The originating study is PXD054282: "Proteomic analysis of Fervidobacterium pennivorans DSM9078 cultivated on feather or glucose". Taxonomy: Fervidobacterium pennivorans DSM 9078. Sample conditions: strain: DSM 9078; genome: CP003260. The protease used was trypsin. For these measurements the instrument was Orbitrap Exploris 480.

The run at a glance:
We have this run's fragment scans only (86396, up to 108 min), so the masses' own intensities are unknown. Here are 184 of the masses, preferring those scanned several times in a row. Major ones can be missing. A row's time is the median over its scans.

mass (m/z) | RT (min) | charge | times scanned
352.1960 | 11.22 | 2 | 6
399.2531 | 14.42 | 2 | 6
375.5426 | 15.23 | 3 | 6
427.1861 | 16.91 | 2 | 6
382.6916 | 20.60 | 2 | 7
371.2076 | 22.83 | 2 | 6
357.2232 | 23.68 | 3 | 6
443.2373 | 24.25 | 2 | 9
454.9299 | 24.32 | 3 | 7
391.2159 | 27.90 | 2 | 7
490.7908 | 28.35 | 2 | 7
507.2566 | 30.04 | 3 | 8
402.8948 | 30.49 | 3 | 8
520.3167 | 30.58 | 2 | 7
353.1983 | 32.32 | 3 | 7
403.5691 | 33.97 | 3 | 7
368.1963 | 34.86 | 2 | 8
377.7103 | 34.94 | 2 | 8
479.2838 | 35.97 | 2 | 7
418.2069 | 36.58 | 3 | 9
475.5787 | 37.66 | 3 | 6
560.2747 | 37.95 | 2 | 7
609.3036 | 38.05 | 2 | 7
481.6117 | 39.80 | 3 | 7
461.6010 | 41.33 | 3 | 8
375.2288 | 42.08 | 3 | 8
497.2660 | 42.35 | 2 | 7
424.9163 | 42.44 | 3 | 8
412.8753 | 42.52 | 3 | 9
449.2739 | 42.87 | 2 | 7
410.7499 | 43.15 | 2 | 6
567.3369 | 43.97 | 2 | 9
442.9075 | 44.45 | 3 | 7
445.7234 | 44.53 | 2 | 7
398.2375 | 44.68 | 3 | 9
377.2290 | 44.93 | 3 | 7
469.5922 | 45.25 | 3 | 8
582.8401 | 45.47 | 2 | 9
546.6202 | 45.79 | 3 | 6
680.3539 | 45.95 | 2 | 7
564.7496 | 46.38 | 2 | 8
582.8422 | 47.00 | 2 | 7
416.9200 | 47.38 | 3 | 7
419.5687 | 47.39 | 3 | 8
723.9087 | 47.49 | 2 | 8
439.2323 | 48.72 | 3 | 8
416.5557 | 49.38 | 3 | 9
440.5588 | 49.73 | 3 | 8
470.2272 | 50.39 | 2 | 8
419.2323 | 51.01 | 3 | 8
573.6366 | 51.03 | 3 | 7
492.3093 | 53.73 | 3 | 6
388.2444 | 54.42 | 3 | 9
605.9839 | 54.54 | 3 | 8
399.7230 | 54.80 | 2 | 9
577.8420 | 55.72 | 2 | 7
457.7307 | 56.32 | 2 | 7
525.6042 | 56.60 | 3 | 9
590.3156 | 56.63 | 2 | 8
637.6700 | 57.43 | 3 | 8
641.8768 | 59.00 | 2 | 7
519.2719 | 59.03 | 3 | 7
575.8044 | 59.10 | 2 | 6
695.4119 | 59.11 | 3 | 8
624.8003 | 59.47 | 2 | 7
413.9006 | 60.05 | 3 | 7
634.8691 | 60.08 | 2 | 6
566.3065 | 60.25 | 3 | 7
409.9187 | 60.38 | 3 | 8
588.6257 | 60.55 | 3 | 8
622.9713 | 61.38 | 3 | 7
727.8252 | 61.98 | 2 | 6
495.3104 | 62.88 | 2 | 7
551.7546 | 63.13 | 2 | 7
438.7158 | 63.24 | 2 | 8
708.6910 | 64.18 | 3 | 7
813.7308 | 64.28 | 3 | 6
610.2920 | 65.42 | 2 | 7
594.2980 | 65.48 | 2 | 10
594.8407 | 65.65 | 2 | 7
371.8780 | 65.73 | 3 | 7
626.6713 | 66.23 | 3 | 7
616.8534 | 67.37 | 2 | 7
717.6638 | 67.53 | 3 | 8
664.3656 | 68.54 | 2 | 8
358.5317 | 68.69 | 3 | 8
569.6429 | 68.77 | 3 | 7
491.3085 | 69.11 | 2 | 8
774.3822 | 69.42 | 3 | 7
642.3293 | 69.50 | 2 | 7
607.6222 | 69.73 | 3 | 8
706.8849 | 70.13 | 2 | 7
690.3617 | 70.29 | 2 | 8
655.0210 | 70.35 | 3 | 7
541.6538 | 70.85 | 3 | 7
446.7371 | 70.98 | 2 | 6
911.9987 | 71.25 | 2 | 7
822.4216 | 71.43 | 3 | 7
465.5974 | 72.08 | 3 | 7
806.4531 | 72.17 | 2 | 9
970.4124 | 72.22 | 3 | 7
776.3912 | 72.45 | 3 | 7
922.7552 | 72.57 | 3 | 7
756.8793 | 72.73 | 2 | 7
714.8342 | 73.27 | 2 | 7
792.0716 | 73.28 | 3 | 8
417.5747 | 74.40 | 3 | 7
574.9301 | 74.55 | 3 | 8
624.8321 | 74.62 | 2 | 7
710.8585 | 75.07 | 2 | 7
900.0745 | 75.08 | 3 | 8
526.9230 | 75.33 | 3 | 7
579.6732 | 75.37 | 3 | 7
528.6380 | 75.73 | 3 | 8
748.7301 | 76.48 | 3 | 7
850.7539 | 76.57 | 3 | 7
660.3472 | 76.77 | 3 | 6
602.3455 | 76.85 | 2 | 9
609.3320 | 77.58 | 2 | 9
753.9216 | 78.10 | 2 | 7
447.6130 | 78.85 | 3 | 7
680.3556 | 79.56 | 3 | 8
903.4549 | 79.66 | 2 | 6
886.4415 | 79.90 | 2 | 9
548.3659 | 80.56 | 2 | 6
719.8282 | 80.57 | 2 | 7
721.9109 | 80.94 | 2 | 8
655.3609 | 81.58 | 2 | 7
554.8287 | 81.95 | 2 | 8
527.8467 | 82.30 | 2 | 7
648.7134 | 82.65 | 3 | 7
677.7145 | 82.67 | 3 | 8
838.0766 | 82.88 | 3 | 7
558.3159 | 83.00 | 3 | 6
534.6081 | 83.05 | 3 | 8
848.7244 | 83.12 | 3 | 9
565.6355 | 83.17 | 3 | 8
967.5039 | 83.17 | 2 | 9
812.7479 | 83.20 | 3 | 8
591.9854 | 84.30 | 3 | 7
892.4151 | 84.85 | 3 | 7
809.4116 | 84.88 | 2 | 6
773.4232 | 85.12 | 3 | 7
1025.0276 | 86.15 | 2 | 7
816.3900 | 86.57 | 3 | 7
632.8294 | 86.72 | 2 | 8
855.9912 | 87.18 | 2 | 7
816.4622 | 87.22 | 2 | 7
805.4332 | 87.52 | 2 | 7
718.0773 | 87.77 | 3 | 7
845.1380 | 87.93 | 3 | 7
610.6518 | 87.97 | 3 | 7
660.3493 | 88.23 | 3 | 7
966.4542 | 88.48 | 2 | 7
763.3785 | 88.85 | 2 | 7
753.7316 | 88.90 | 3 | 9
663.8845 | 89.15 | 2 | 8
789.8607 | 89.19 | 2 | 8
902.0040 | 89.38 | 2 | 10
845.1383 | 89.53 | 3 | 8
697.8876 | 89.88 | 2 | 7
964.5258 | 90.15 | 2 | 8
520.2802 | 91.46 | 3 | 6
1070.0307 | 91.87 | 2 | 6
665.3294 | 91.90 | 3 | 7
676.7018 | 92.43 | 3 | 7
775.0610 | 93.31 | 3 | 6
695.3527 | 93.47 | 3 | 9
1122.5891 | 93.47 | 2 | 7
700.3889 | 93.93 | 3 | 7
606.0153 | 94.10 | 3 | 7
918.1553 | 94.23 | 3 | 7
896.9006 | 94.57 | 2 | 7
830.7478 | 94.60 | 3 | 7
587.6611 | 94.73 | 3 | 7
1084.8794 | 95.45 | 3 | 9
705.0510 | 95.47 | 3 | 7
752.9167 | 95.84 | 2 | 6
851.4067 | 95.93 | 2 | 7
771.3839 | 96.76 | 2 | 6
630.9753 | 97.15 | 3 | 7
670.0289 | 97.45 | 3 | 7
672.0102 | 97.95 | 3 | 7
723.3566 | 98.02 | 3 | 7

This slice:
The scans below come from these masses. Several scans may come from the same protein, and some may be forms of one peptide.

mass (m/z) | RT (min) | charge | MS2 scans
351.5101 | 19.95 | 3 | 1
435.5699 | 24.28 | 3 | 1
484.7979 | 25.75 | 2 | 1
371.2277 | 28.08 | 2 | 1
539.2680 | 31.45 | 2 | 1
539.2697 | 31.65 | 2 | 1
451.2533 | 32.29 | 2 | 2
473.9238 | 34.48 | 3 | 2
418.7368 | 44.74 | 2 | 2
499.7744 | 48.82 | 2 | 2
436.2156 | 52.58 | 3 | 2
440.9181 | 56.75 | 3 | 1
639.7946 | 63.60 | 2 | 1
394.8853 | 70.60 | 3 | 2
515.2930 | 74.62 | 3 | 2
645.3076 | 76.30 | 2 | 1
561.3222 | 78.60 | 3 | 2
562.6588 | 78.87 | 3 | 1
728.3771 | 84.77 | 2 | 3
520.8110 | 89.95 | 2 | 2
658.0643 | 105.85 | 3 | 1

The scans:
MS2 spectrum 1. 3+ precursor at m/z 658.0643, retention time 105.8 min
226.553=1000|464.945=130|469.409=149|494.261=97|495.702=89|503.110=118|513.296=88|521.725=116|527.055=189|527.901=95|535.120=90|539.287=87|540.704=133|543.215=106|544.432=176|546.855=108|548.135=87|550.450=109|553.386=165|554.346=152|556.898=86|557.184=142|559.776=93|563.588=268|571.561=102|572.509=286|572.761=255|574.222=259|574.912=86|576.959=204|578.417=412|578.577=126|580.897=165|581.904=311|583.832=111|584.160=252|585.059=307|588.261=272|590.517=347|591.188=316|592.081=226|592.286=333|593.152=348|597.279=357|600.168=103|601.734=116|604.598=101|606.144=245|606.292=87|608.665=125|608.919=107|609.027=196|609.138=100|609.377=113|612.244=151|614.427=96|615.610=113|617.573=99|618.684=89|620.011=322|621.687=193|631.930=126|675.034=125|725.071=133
Peak assignments: no assignments
Candidate sequences: no peptide assigned

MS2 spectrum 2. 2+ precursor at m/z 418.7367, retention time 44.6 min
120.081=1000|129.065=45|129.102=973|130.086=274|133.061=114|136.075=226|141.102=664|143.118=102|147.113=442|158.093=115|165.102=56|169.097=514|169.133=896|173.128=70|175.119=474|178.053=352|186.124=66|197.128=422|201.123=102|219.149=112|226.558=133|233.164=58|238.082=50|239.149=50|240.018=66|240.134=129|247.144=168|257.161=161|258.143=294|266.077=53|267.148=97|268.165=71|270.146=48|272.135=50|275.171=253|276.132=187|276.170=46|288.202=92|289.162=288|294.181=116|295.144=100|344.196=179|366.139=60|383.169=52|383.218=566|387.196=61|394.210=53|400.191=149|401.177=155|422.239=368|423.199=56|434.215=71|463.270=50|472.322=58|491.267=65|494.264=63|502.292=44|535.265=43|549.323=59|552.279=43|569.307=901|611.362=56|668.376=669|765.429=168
Peak assignments:
m/z 120.081: immonium F
m/z 129.102: y1-H2O
m/z 130.086: y1-NH3
m/z 141.102: a2
m/z 147.113: y1
m/z 169.097: b2
m/z 169.133: int. PV-CO
m/z 197.128: int. PV
m/z 219.149: int. VF-CO
m/z 247.144: int. VF
m/z 257.161: y2-H2O
m/z 258.143: y2-NH3
m/z 267.148: int. FF-CO
m/z 268.165: b3
m/z 275.171: y2
m/z 276.132: int. FQ
m/z 295.144: int. FF
m/z 344.196: int. PVF
m/z 383.218: y6^2
m/z 394.210: int. VFF
m/z 422.239: y3
m/z 423.199: int. FFQ
m/z 491.267: int. PVFF
m/z 552.279: y4-NH3
m/z 569.307: y4
m/z 668.376: y5
m/z 765.429: y6
Candidate sequences:
  APVFFQK (prob. 99%)
Protein: Teichoic acid biosynthesis protein (Ferpe_2051, H9UF04)

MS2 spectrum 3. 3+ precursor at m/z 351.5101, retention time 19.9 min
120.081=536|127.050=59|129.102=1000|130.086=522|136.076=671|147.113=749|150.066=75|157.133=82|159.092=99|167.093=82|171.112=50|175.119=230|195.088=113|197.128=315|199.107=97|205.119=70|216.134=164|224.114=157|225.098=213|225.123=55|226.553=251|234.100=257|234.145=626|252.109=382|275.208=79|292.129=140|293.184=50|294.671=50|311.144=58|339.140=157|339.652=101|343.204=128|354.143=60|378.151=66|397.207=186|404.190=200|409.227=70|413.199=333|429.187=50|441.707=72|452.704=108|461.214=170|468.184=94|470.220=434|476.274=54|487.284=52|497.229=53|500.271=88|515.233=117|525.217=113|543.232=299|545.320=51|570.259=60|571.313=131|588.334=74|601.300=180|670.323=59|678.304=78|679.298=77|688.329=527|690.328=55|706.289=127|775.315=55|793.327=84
Peak assignments:
m/z 120.081: immonium F
m/z 129.102: y1-H2O
m/z 130.086: y1-NH3
m/z 136.076: immonium Y
m/z 147.113: y1
m/z 167.093: int. GH-CO
m/z 171.112: b2
m/z 195.088: int. GH
m/z 199.107: y3^2
m/z 216.134: y2-H2O
m/z 225.098: int. HS
m/z 234.145: y2
m/z 252.109: int. GGH
m/z 292.129: int. SGF
m/z 339.140: int. GGHS
m/z 397.207: y3
m/z 404.190: y7-H2O^2
m/z 413.199: y7^2
m/z 429.187: int. HSGF
m/z 441.707: y8^2
m/z 461.214: y9-H2O^2
m/z 470.220: y9^2
m/z 601.300: y5
m/z 670.323: y6-H2O
m/z 688.329: y6
Candidate sequences:
  IGGHSGFYSK (prob. 99%)
Protein: CRISPR system Cms protein Csm5 (Ferpe_1550, H9UDM4)

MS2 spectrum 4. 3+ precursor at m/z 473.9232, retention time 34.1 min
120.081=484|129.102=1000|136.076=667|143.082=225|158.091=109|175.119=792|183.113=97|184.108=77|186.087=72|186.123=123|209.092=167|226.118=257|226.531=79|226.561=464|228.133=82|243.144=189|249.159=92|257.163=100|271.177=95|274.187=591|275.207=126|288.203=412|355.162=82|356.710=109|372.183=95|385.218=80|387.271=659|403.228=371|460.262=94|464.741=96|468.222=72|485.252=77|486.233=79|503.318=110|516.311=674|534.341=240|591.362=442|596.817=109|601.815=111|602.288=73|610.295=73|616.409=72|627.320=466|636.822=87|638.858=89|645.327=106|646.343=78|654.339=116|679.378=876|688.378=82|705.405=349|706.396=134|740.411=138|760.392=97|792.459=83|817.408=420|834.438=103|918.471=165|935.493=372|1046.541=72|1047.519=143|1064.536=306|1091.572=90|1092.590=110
Peak assignments:
m/z 120.081: immonium F
m/z 158.091: y1-NH3
m/z 175.119: y1
m/z 228.133: b2
m/z 243.144: b4^2
m/z 271.177: y2-NH3
m/z 288.203: y2
m/z 387.271: y3
m/z 534.341: y4
m/z 591.362: y5
m/z 596.817: y10^2
m/z 645.327: y11-NH3^2
m/z 688.378: y6-NH3
m/z 705.405: y6
m/z 817.408: y7-NH3
m/z 834.438: y7
m/z 918.471: y8-NH3
m/z 935.493: y8
m/z 1046.541: y9-H2O
m/z 1047.519: y9-NH3
m/z 1064.536: y9
Candidate sequences:
  INKETENGFVLR (prob. 99%)
Protein: CRISPR system Cms protein Csm5 (Ferpe_1550, H9UDM4)

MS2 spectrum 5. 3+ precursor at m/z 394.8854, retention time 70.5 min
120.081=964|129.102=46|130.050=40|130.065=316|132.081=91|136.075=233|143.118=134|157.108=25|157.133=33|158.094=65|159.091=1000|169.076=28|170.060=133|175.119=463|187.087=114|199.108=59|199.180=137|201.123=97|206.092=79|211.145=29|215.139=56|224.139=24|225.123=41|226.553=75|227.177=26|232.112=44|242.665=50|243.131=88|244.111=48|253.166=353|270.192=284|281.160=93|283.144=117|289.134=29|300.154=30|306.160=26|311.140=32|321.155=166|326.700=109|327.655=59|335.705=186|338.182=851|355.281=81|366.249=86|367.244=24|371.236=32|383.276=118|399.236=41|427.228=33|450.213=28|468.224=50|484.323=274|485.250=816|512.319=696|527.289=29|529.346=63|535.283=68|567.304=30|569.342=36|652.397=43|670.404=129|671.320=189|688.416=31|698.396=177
Peak assignments:
m/z 120.081: immonium F
m/z 136.075: immonium Y
m/z 157.108: y1-H2O
m/z 158.094: y1-NH3
m/z 159.091: immonium W
m/z 175.119: y1
m/z 243.131: y3^2
m/z 253.166: b2-NH3
m/z 270.192: b2
m/z 283.144: int. FY-CO
m/z 311.140: int. FY
m/z 321.155: y2-NH3
m/z 327.655: y4-NH3^2
m/z 338.182: y2
m/z 355.281: a3
m/z 366.249: b3-NH3
m/z 383.276: b3
m/z 399.236: int. RLE
m/z 468.224: y3-NH3
m/z 484.323: a4
m/z 485.250: y3
m/z 512.319: b4
m/z 535.283: y7^2
m/z 670.404: a5
m/z 698.396: b5
Candidate sequences:
  LRLEWFYR (prob. 99%)
Protein: Teichoic acid biosynthesis protein (Ferpe_2051, H9UF04)

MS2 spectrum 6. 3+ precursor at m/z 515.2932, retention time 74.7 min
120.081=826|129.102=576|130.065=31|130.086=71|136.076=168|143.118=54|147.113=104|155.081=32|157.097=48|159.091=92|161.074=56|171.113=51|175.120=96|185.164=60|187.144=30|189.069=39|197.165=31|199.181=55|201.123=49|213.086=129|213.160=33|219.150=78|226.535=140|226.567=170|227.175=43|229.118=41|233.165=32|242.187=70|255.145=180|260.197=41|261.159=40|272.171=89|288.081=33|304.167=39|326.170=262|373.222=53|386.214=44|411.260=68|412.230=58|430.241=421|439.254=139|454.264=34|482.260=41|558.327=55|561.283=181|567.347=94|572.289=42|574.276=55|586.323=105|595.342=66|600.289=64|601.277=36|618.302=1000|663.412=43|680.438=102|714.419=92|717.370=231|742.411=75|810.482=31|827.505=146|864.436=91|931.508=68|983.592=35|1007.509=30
Peak assignments:
m/z 120.081: immonium F
m/z 129.102: int. VG-CO
m/z 157.097: int. VG
m/z 161.074: int. GM-CO
m/z 175.120: y1
m/z 189.069: int. GM
m/z 199.181: int. LL-CO
m/z 201.123: int. DL-CO
m/z 213.086: int. PD
m/z 227.175: int. LL
m/z 229.118: int. DL
m/z 233.165: int. LF-CO
m/z 242.187: b2
m/z 255.145: y2-NH3
m/z 261.159: int. LF
m/z 272.171: y2
m/z 304.167: int. FVG
m/z 326.170: int. PDL
m/z 373.222: y3
m/z 412.230: y4-H2O
m/z 430.241: y4
m/z 439.254: int. PDLL
m/z 454.264: b4
m/z 561.283: y5
m/z 567.347: b5
m/z 586.323: b11^2
m/z 600.289: y6-H2O
m/z 601.277: y6-NH3
m/z 618.302: y6
m/z 663.412: b6-NH3
m/z 680.438: b6
m/z 717.370: y7
m/z 810.482: b7-NH3
m/z 827.505: b7
m/z 864.436: y8
m/z 983.592: b9
Candidate sequences:
  LKPDLLFVGMGTPR (prob. 98%)
Protein: Teichoic acid biosynthesis protein (Ferpe_2051, H9UF04)

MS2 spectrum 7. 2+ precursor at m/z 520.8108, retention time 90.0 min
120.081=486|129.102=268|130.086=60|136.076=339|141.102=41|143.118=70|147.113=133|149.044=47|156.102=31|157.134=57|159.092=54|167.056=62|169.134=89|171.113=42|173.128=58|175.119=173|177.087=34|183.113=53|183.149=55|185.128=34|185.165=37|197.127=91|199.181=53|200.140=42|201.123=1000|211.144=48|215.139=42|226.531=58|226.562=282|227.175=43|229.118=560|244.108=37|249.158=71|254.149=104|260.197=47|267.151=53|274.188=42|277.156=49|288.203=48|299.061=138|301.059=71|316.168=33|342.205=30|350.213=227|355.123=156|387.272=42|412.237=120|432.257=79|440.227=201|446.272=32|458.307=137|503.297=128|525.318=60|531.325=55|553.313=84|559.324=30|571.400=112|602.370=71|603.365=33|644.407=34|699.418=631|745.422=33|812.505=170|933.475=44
Peak assignments:
m/z 129.102: y1-H2O
m/z 130.086: y1-NH3
m/z 147.113: y1
m/z 159.092: immonium W
m/z 169.134: int. PV-CO
m/z 183.149: int. LP-CO
m/z 197.127: int. PV
m/z 199.181: int. IL-CO
m/z 201.123: a2
m/z 211.144: int. LP
m/z 227.175: int. IL
m/z 229.118: b2
m/z 244.108: int. GW
m/z 254.149: int. PVG
m/z 260.197: y2
m/z 342.205: b3
m/z 350.213: y6^2
m/z 440.227: int. PVGW
m/z 446.272: y3
m/z 503.297: y4
m/z 553.313: int. PVGWI
m/z 602.370: y5
m/z 699.418: y6
m/z 812.505: y7
Candidate sequences:
  DILPVGWIK (prob. 99%)
Protein: CRISPR system Cms protein Csm5 (Ferpe_1550, H9UDM4)

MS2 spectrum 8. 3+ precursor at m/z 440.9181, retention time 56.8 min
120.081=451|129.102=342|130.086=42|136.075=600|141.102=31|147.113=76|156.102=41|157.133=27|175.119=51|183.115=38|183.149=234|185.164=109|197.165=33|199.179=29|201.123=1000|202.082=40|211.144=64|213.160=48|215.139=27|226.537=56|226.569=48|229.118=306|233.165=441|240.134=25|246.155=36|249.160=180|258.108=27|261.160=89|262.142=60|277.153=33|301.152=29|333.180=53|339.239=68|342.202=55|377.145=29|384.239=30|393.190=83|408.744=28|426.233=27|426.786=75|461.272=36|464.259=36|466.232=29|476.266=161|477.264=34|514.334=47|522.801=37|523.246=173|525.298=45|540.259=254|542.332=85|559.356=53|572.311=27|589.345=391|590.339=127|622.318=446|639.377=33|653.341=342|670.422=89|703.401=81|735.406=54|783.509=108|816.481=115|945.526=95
Peak assignments:
m/z 129.102: y1-H2O
m/z 130.086: y1-NH3
m/z 136.075: immonium Y
m/z 147.113: y1
m/z 249.160: a2
m/z 277.153: b2
m/z 333.180: y3
m/z 408.744: y7^2
m/z 461.272: y4
m/z 464.259: y8-H2O^2
m/z 522.801: y9^2
m/z 572.311: y5-H2O
m/z 703.401: y6
m/z 816.481: y7
m/z 945.526: y8
Candidate sequences:
  YLVELIEKGEK (prob. 99%)
Protein: Teichoic acid biosynthesis protein (Ferpe_2051, H9UF04)
Probable second peptide in the scan: DILFM[Oxidation]AR, charge 2, m/z 441.23; its peaks: y1 175.119, b2 229.118, y2 246.155, b3 342.202, y3 393.190, y4 540.259, y5 653.341

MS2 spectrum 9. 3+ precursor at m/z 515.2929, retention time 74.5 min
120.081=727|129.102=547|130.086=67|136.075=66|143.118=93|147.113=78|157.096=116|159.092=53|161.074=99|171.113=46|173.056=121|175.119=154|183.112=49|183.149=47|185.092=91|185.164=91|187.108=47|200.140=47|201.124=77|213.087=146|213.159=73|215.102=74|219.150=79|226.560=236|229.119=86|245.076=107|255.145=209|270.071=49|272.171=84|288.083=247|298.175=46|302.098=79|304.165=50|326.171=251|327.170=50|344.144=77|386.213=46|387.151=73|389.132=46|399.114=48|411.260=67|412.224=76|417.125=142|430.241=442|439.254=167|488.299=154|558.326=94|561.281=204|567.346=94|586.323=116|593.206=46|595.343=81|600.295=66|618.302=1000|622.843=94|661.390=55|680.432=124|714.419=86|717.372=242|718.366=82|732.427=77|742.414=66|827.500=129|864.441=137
Same precursor as scan 6 and at about the same time. Recurring here: scan 6's b11^2, y1, y2, y4, y5, y6, y7 and y8.
Peak assignments:
m/z 120.081: immonium F
m/z 129.102: int. VG-CO
m/z 157.096: int. VG
m/z 175.119: y1
m/z 185.092: int. PD-CO
m/z 201.124: int. DL-CO
m/z 213.087: int. PD
m/z 229.119: int. DL
m/z 255.145: y2-NH3
m/z 272.171: y2
m/z 304.165: int. FVG
m/z 326.171: int. PDL
m/z 430.241: y4
m/z 439.254: int. PDLL
m/z 561.281: y5
m/z 567.346: b5
m/z 586.323: b11^2
m/z 600.295: y6-H2O
m/z 618.302: y6
m/z 680.432: b6
m/z 717.372: y7
m/z 827.500: b7
m/z 864.441: y8
Candidate sequences:
  LKPDLLFVGMGTPR (prob. 99%)
Protein: Teichoic acid biosynthesis protein (Ferpe_2051, H9UF04)

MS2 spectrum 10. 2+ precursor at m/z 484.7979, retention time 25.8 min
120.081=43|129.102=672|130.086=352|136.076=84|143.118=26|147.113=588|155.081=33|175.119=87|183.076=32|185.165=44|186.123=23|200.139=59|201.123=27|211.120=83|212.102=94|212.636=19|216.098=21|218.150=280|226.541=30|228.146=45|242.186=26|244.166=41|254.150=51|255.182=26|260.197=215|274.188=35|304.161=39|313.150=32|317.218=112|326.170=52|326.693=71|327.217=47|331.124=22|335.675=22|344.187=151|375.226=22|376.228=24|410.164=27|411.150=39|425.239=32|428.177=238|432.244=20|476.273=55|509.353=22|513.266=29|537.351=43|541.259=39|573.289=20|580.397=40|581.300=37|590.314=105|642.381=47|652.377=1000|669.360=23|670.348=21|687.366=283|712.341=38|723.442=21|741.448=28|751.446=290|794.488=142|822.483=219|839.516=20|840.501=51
Peak assignments:
m/z 129.102: y1-H2O
m/z 130.086: y1-NH3
m/z 147.113: y1
m/z 200.139: y2-H2O
m/z 201.123: y2-NH3
m/z 211.120: b2-NH3
m/z 212.636: b4^2
m/z 218.150: y2
m/z 228.146: b2
m/z 317.218: y3
m/z 326.170: int. PLD
m/z 326.693: b6^2
m/z 327.217: b3
m/z 376.228: b7^2
m/z 425.239: int. VPLD
m/z 432.244: y4
m/z 509.353: a5
m/z 537.351: b5
m/z 642.381: y6
m/z 652.377: b6
m/z 723.442: y7-H2O
m/z 741.448: y7
m/z 751.446: b7
m/z 794.488: a8
m/z 822.483: b8
Candidate sequences:
  ARVPLDVAK (prob. 99%)
Protein: Teichoic acid biosynthesis protein (Ferpe_2051, H9UF04)

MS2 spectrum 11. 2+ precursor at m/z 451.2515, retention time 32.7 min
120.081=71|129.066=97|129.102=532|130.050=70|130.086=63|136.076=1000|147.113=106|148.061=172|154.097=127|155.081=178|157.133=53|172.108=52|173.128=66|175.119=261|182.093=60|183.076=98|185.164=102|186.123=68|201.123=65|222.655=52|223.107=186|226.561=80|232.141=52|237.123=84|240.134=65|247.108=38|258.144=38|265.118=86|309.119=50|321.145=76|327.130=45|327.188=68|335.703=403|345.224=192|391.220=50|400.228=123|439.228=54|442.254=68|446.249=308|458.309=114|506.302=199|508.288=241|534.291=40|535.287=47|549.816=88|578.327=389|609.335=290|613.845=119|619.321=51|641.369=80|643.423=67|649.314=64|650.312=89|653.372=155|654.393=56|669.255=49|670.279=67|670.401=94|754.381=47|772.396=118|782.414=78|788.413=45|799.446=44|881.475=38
Peak assignments: no assignments
Candidate sequences: no peptide assigned

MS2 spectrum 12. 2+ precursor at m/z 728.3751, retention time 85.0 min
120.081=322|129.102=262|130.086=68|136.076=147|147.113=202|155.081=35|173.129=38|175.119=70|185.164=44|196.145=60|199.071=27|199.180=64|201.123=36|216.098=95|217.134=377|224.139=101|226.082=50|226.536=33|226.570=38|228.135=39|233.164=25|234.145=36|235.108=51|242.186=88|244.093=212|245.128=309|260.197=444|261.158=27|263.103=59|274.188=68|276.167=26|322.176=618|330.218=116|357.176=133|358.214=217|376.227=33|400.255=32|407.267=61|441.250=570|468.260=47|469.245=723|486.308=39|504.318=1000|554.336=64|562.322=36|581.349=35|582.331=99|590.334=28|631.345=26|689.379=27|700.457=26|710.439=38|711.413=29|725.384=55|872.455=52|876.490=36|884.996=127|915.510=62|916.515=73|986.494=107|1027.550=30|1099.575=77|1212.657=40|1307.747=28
Peak assignments:
m/z 120.081: immonium F
m/z 129.102: y1-H2O
m/z 130.086: y1-NH3
m/z 136.076: immonium Y
m/z 147.113: y1
m/z 216.098: a2
m/z 226.082: b2-H2O
m/z 234.145: y2
m/z 244.093: b2
m/z 357.176: b3
m/z 562.322: y5
m/z 725.384: y6
m/z 872.455: y7
m/z 986.494: y8
m/z 1099.575: y9
m/z 1212.657: y10
Candidate sequences:
  NELLNFYNTLSK (prob. 99%)
Protein: CRISPR system Cms protein Csm5 (Ferpe_1550, H9UDM4)

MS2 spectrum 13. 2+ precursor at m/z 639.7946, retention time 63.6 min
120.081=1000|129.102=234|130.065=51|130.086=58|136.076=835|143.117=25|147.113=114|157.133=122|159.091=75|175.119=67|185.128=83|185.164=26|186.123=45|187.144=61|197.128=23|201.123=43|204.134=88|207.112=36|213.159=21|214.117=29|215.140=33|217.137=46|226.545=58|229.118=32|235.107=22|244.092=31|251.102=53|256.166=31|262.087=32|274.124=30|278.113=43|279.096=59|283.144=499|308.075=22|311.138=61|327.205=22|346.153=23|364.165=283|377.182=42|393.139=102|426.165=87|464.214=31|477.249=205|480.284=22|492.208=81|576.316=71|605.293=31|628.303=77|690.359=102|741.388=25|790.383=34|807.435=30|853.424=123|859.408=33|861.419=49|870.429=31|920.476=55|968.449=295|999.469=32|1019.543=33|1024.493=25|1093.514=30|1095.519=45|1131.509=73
Peak assignments:
m/z 120.081: immonium F
m/z 129.102: y1-H2O
m/z 130.086: y1-NH3
m/z 136.076: immonium Y
m/z 147.113: y1
m/z 185.164: int. VL-CO
m/z 186.123: y2-H2O
m/z 204.134: y2
m/z 213.159: int. VL
m/z 214.117: int. NV
m/z 251.102: int. YD-CO
m/z 274.124: int. LC[Carbamidomethyl]
m/z 278.113: int. YN
m/z 279.096: int. YD
m/z 283.144: a2
m/z 311.138: b2
m/z 327.205: int. NVL
m/z 346.153: y3-H2O
m/z 364.165: y3
m/z 377.182: int. YNV
m/z 393.139: int. DYN
m/z 426.165: b3
m/z 477.249: y4
m/z 492.208: int. DYNV
m/z 576.316: y5
m/z 690.359: y6
m/z 853.424: y7
m/z 968.449: y8
m/z 1131.509: y9
Candidate sequences:
  FYDYNVLC[Carbamidomethyl]GK (prob. 99%)
Protein: Teichoic acid biosynthesis protein (Ferpe_2051, H9UF04)

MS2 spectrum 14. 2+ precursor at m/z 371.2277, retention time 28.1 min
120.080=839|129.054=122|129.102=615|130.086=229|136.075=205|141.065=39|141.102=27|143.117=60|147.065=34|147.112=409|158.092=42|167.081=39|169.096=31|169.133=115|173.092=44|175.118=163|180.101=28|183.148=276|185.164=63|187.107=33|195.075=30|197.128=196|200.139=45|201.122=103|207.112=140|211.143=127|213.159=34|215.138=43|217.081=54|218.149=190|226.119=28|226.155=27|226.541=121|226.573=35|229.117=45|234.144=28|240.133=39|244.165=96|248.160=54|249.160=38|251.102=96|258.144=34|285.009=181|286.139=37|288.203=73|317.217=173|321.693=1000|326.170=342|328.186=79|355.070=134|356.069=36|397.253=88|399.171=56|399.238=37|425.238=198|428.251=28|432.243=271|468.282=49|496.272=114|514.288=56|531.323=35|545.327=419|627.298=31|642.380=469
Compared with scan 10, this peptide measures about 227.14 Da lighter. The peaks in common include scan 10's y1, y2, y3, y4 and y6. Shifted by that mass: scan 10's b6 to 425.238 (b4 here).
Peak assignments:
m/z 129.102: y1-H2O
m/z 130.086: y1-NH3
m/z 147.112: y1
m/z 169.133: a2
m/z 183.148: int. PL-CO
m/z 197.128: b2
m/z 200.139: y2-H2O
m/z 201.122: y2-NH3
m/z 211.143: int. PL
m/z 218.149: y2
m/z 229.117: int. LD
m/z 286.139: int. DVA
m/z 317.217: y3
m/z 321.693: y6^2
m/z 326.170: int. PLD
m/z 328.186: int. LDV
m/z 425.238: b4
m/z 432.243: y4
m/z 496.272: int. PLDVA
m/z 545.327: y5
m/z 642.380: y6
Candidate sequences:
  VPLDVAK (prob. 99%)
Protein: Teichoic acid biosynthesis protein (Ferpe_2051, H9UF04)

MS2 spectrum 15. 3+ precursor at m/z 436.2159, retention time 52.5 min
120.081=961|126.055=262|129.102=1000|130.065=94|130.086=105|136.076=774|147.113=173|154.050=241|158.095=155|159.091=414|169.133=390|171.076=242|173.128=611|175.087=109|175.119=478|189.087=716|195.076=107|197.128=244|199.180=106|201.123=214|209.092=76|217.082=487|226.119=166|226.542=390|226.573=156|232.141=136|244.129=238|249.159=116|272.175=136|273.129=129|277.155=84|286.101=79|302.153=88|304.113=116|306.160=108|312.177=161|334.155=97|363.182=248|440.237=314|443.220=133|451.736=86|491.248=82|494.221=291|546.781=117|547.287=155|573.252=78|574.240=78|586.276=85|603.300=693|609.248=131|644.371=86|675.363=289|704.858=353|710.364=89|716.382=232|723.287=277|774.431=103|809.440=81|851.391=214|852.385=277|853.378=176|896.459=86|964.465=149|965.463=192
Peak assignments:
m/z 120.081: immonium F
m/z 136.076: immonium Y
m/z 158.095: y1-NH3
m/z 159.091: immonium W
m/z 175.119: y1
m/z 302.153: y4^2
m/z 312.177: y2
m/z 440.237: y3
m/z 443.220: y6-NH3^2
m/z 451.736: y6^2
m/z 586.276: y4-NH3
m/z 603.300: y4
m/z 716.382: y5
Candidate sequences:
  QEFWIYQHR (prob. 99%)
Protein: Teichoic acid biosynthesis protein (Ferpe_2051, H9UF04)

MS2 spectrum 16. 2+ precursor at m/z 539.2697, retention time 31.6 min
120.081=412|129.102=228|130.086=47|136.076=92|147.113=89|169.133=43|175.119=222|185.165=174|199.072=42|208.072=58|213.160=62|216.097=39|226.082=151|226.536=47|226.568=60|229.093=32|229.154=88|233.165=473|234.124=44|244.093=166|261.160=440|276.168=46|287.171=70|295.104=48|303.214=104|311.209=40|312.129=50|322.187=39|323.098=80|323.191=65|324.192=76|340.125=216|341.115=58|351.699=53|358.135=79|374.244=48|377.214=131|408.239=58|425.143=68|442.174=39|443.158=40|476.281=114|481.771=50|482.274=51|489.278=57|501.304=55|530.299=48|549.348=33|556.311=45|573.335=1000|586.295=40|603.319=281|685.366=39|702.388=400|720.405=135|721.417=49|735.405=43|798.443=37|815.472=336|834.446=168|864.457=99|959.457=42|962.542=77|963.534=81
Peak assignments:
m/z 120.081: immonium F
m/z 175.119: y1
m/z 216.097: a2
m/z 226.082: b2-H2O
m/z 229.093: int. NN
m/z 244.093: b2
m/z 276.168: y2
m/z 287.171: y5^2
m/z 340.125: b3-H2O
m/z 351.699: y6-H2O^2
m/z 358.135: b3
m/z 377.214: y3
m/z 476.281: y4
m/z 556.311: y5-NH3
m/z 573.335: y5
m/z 702.388: y6-H2O
m/z 720.405: y6
m/z 834.446: y7
Candidate sequences:
  ENNFPVTTR (prob. 99%)
Protein: CRISPR system Cms protein Csm5 (Ferpe_1550, H9UDM4)

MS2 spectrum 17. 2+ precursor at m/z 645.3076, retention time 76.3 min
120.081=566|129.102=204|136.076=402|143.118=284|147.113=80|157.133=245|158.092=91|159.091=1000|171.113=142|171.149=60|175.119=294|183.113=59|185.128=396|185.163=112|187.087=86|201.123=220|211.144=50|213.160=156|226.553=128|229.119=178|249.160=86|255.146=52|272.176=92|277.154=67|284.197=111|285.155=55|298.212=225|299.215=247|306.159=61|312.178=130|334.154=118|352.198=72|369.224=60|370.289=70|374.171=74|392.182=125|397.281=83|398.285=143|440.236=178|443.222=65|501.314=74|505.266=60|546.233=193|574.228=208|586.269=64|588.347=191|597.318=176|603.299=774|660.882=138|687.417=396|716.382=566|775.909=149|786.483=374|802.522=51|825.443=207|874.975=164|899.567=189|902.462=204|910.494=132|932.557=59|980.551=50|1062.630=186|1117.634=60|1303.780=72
Relative to scan 15, this peptide measures about 17.03 Da lighter. The peaks in common include that scan's y1, y2, y3, y4 and y5.
Peak assignments:
m/z 120.081: immonium F
m/z 136.076: immonium Y
m/z 158.092: y1-NH3
m/z 159.091: immonium W
m/z 175.119: y1
m/z 312.178: y2
m/z 440.236: y3
m/z 443.222: y6-NH3^2
m/z 546.233: a4
m/z 574.228: b4
m/z 586.269: y4-NH3
m/z 603.299: y4
m/z 716.382: y5
m/z 902.462: y6
Candidate sequences:
  [Gln->pyro-Glu]-QEFWIYQHR (prob. 99%)
Protein: Teichoic acid biosynthesis protein (Ferpe_2051, H9UF04)
Probable second peptide in the scan: EVYLVVSGIGVR, charge 2, m/z 645.87; its peaks: b2 229.119, b3 392.182, y5 501.314, b4 505.266, y6 588.347, y7 687.417, y8 786.483, y9 899.567, y10 1062.630

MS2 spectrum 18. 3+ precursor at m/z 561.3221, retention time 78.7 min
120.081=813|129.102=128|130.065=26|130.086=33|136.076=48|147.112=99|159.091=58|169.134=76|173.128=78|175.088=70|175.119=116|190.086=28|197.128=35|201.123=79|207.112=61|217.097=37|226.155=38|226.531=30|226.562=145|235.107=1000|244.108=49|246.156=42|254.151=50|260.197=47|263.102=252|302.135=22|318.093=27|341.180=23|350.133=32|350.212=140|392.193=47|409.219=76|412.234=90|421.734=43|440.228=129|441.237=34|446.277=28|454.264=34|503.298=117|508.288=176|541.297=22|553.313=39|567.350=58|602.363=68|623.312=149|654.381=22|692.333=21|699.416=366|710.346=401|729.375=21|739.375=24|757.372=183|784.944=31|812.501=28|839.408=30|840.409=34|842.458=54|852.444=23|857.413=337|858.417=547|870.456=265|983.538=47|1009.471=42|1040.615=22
Relative to scan 7, the neutral mass is about 641.34 Da heavier. Shared peaks include that scan's y1, y2, y3, y4, y5, y6, y6^2 and y7. Shifted by that mass: scan 7's b2 to 870.456 (b8 here), b3 to 983.538 (b9 here).
Peak assignments:
m/z 129.102: y1-H2O
m/z 130.086: y1-NH3
m/z 147.112: y1
m/z 159.091: immonium W
m/z 173.128: a2
m/z 201.123: b2
m/z 254.151: int. PVG
m/z 260.197: y2
m/z 341.180: int. PKD
m/z 350.212: y6^2
m/z 440.228: int. PVGW
m/z 446.277: y3
m/z 454.264: int. PKDI
m/z 503.298: y4
m/z 553.313: int. PVGWI
m/z 567.350: int. PKDIL
m/z 602.363: y5
m/z 699.416: y6
m/z 729.375: a7
m/z 757.372: b7
m/z 784.944: y14^2
m/z 812.501: y7
m/z 842.458: a8
m/z 852.444: b8-H2O
m/z 870.456: b8
m/z 983.538: b9
m/z 1040.615: y9
Candidate sequences:
  LSESPKDILPVGWIK (prob. 99%)
Protein: CRISPR system Cms protein Csm5 (Ferpe_1550, H9UDM4)

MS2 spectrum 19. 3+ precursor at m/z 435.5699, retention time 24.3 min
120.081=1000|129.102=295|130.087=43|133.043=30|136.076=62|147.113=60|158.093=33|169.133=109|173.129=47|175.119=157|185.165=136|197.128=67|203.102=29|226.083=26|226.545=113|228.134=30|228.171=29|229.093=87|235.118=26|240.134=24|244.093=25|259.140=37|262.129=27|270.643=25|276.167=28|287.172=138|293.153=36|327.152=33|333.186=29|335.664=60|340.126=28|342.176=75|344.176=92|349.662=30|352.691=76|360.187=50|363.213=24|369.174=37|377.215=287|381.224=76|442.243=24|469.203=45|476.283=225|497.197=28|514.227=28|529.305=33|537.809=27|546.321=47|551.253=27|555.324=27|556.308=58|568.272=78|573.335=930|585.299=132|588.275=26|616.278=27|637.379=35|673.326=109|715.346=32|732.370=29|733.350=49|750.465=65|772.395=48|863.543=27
Relative to scan 16, this peptide measures about 227.16 Da heavier. The peaks in common include scan 16's y1, y2, y3, y4, y5 and y5^2. Moved by the same mass: scan 16's b3 to 585.299 (b5 here).
Peak assignments:
m/z 120.081: immonium F
m/z 158.093: y1-NH3
m/z 169.133: int. PV-CO
m/z 175.119: y1
m/z 197.128: int. PV
m/z 203.102: int. TT
m/z 226.083: int. EN-H2O
m/z 228.171: b2
m/z 229.093: int. NN
m/z 244.093: int. EN
m/z 259.140: y2-NH3
m/z 276.167: y2
m/z 287.172: y5^2
m/z 293.153: b5^2
m/z 360.187: y3-NH3
m/z 377.215: y3
m/z 476.283: y4
m/z 555.324: y5-H2O
m/z 556.308: y5-NH3
m/z 568.272: b5-NH3
m/z 573.335: y5
m/z 585.299: b5
m/z 715.346: b6-NH3
m/z 732.370: b6
Candidate sequences:
  VKENNFPVTTR (prob. 99%)
Protein: CRISPR system Cms protein Csm5 (Ferpe_1550, H9UDM4)
Probable second peptide in the scan: VINNLLQKPHK, charge 3, m/z 435.27; its peaks: y1 147.113, y3 381.224, y5 637.379, y6 750.465, y7 863.543

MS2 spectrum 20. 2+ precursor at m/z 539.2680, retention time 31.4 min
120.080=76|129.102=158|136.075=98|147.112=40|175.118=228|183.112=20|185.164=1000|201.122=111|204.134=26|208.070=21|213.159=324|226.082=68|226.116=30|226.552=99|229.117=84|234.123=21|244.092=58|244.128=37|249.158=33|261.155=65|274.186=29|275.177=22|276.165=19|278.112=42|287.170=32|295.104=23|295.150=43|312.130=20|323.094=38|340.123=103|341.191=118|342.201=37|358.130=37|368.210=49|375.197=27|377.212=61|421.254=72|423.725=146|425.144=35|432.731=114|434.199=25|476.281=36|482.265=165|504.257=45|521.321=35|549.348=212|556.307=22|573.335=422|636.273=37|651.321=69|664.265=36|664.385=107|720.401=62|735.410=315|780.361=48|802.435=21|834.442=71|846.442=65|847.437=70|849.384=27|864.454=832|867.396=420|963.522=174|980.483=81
The same precursor as scan 16 and at about the same time. The peaks in common include that scan's y1, y2, y3, y4, y5, y5^2, y6 and y7.
Peak assignments:
m/z 120.080: immonium F
m/z 175.118: y1
m/z 226.082: b2-H2O
m/z 244.092: b2
m/z 276.165: y2
m/z 287.170: y5^2
m/z 340.123: b3-H2O
m/z 358.130: b3
m/z 377.212: y3
m/z 476.281: y4
m/z 556.307: y5-NH3
m/z 573.335: y5
m/z 720.401: y6
m/z 834.442: y7
Candidate sequences:
  ENNFPVTTR (prob. 99%)
Protein: CRISPR system Cms protein Csm5 (Ferpe_1550, H9UDM4)

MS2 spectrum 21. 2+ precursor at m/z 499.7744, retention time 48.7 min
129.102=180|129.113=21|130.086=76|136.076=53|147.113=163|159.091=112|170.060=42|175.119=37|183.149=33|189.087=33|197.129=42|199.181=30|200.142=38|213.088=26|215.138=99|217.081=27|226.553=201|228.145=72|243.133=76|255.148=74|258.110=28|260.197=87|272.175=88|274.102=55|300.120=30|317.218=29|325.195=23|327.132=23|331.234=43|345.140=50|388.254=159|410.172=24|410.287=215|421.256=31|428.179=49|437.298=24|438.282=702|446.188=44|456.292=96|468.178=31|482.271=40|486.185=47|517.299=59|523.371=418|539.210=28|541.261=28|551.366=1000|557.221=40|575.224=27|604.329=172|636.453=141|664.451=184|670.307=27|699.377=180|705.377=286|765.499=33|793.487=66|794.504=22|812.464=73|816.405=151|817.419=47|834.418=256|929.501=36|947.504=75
Peak assignments:
m/z 129.113: immonium R
m/z 159.091: immonium W
m/z 175.119: y1
m/z 272.175: a2
m/z 456.292: y4
m/z 699.377: y6
m/z 812.464: y7
Candidate sequences:
  WLNEPIAR (prob. 90%)
Protein: Teichoic acid biosynthesis protein (Ferpe_2051, H9UF04)
Probable second peptide in the scan: RAPLIIETSEGAIK, charge 3, m/z 499.96; its peaks: y1 147.113, b2 228.145, y2 260.197, b3 325.195, y3 331.234, y4 388.254, b4 438.282, y5 517.299, b5 551.366, y6 604.329, b6 664.451, y7 705.377, b7 793.487, y8 834.418, y9 947.504

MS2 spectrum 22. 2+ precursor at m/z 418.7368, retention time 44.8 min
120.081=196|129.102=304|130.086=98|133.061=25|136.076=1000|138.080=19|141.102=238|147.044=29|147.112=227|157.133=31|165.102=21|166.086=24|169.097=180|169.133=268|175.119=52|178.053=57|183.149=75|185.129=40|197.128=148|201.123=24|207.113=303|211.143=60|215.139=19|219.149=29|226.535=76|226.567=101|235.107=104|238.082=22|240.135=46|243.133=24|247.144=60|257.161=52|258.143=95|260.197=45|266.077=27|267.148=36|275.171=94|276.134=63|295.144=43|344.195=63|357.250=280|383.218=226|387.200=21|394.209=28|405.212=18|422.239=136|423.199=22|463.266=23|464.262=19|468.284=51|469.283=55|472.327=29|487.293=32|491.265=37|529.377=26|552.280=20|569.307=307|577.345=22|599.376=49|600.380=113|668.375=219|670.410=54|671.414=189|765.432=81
Same precursor as scan 2 and at about the same time. Recurring here: that scan's b2, y1, y2, y3, y4, y5, y6 and y6^2.
Peak assignments:
m/z 120.081: immonium F
m/z 129.102: y1-H2O
m/z 130.086: y1-NH3
m/z 141.102: a2
m/z 147.112: y1
m/z 169.097: b2
m/z 257.161: y2-H2O
m/z 258.143: y2-NH3
m/z 275.171: y2
m/z 344.195: int. PVF
m/z 383.218: y6^2
m/z 394.209: int. VFF
m/z 405.212: y3-NH3
m/z 422.239: y3
m/z 423.199: int. FFQ
m/z 491.265: int. PVFF
m/z 552.280: y4-NH3
m/z 569.307: y4
m/z 668.375: y5
m/z 765.432: y6
Candidate sequences:
  APVFFQK (prob. 99%)
Protein: Teichoic acid biosynthesis protein (Ferpe_2051, H9UF04)

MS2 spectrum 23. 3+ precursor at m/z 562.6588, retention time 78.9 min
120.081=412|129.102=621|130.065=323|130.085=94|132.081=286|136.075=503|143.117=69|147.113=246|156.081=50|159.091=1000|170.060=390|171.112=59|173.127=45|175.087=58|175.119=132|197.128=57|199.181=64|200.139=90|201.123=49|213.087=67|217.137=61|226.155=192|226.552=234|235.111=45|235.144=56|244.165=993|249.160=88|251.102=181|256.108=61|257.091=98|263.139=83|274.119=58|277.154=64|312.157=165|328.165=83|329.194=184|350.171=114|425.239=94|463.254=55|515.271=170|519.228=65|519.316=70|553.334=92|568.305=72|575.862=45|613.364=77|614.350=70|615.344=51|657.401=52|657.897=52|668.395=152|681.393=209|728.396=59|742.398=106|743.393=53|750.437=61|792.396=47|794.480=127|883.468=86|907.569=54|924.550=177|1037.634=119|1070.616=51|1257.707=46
Peak assignments:
m/z 129.102: y1-H2O
m/z 130.085: y1-NH3
m/z 136.075: immonium Y
m/z 147.113: y1
m/z 159.091: immonium W
m/z 226.155: y2-H2O
m/z 244.165: y2
m/z 256.108: b2-H2O
m/z 274.119: b2
m/z 312.157: int. PDV
m/z 350.171: int. SVY
m/z 425.239: int. PDVI
m/z 463.254: int. SVYL
m/z 519.316: y10^2
m/z 553.334: y5-H2O
m/z 575.862: y11^2
m/z 657.401: y12^2
m/z 657.897: y12^2 isotope
m/z 668.395: y6
m/z 750.437: y14^2
m/z 924.550: y9
m/z 1037.634: y10
Candidate sequences:
  WSVYLLGAKPDVIPK (prob. 99%)
Protein: Teichoic acid biosynthesis protein (Ferpe_2051, H9UF04)

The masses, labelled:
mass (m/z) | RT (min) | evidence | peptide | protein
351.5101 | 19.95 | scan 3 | IGGHSGFYSK | CRISPR system Cms protein Csm5 (H9UDM4)
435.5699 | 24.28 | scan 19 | VKENNFPVTTR | CRISPR system Cms protein Csm5 (H9UDM4)
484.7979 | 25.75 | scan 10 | ARVPLDVAK | Teichoic acid biosynthesis protein (H9UF04)
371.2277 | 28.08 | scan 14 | VPLDVAK | Teichoic acid biosynthesis protein (H9UF04)
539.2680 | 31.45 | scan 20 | ENNFPVTTR | CRISPR system Cms protein Csm5 (H9UDM4)
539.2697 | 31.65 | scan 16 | ENNFPVTTR | CRISPR system Cms protein Csm5 (H9UDM4)
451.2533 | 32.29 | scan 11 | unassigned | -
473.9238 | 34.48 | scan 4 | INKETENGFVLR | CRISPR system Cms protein Csm5 (H9UDM4)
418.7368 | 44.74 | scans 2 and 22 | APVFFQK | Teichoic acid biosynthesis protein (H9UF04)
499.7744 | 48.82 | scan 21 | WLNEPIAR | Teichoic acid biosynthesis protein (H9UF04)
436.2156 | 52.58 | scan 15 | QEFWIYQHR | Teichoic acid biosynthesis protein (H9UF04)
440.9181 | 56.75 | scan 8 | YLVELIEKGEK | Teichoic acid biosynthesis protein (H9UF04)
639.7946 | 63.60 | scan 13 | FYDYNVLC[Carbamidomethyl]GK | Teichoic acid biosynthesis protein (H9UF04)
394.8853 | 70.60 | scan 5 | LRLEWFYR | Teichoic acid biosynthesis protein (H9UF04)
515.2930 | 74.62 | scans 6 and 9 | LKPDLLFVGMGTPR | Teichoic acid biosynthesis protein (H9UF04)
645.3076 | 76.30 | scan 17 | [Gln->pyro-Glu]-QEFWIYQHR | Teichoic acid biosynthesis protein (H9UF04)
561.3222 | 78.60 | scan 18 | LSESPKDILPVGWIK | CRISPR system Cms protein Csm5 (H9UDM4)
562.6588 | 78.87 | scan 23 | WSVYLLGAKPDVIPK | Teichoic acid biosynthesis protein (H9UF04)
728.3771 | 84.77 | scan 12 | NELLNFYNTLSK | CRISPR system Cms protein Csm5 (H9UDM4)
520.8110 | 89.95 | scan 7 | DILPVGWIK | CRISPR system Cms protein Csm5 (H9UDM4)
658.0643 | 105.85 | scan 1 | unassigned | -

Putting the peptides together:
- Scans 2, 5, 6, 8, 9, 10, 13, 14, 15, 17, 21, 22 and 23: 10 peptides of Teichoic acid biosynthesis protein (Ferpe_2051, H9UF04). These scans cover residues 6-15, 22-32, 102-116, 148-170 and 194-225 of its 243 residues.
- Scans 3, 4, 7, 12, 16, 18, 19 and 20: 7 peptides of CRISPR system Cms protein Csm5 (Ferpe_1550, H9UDM4). These scans cover residues 291-324, 348-358 and 362-376 of its 381 residues.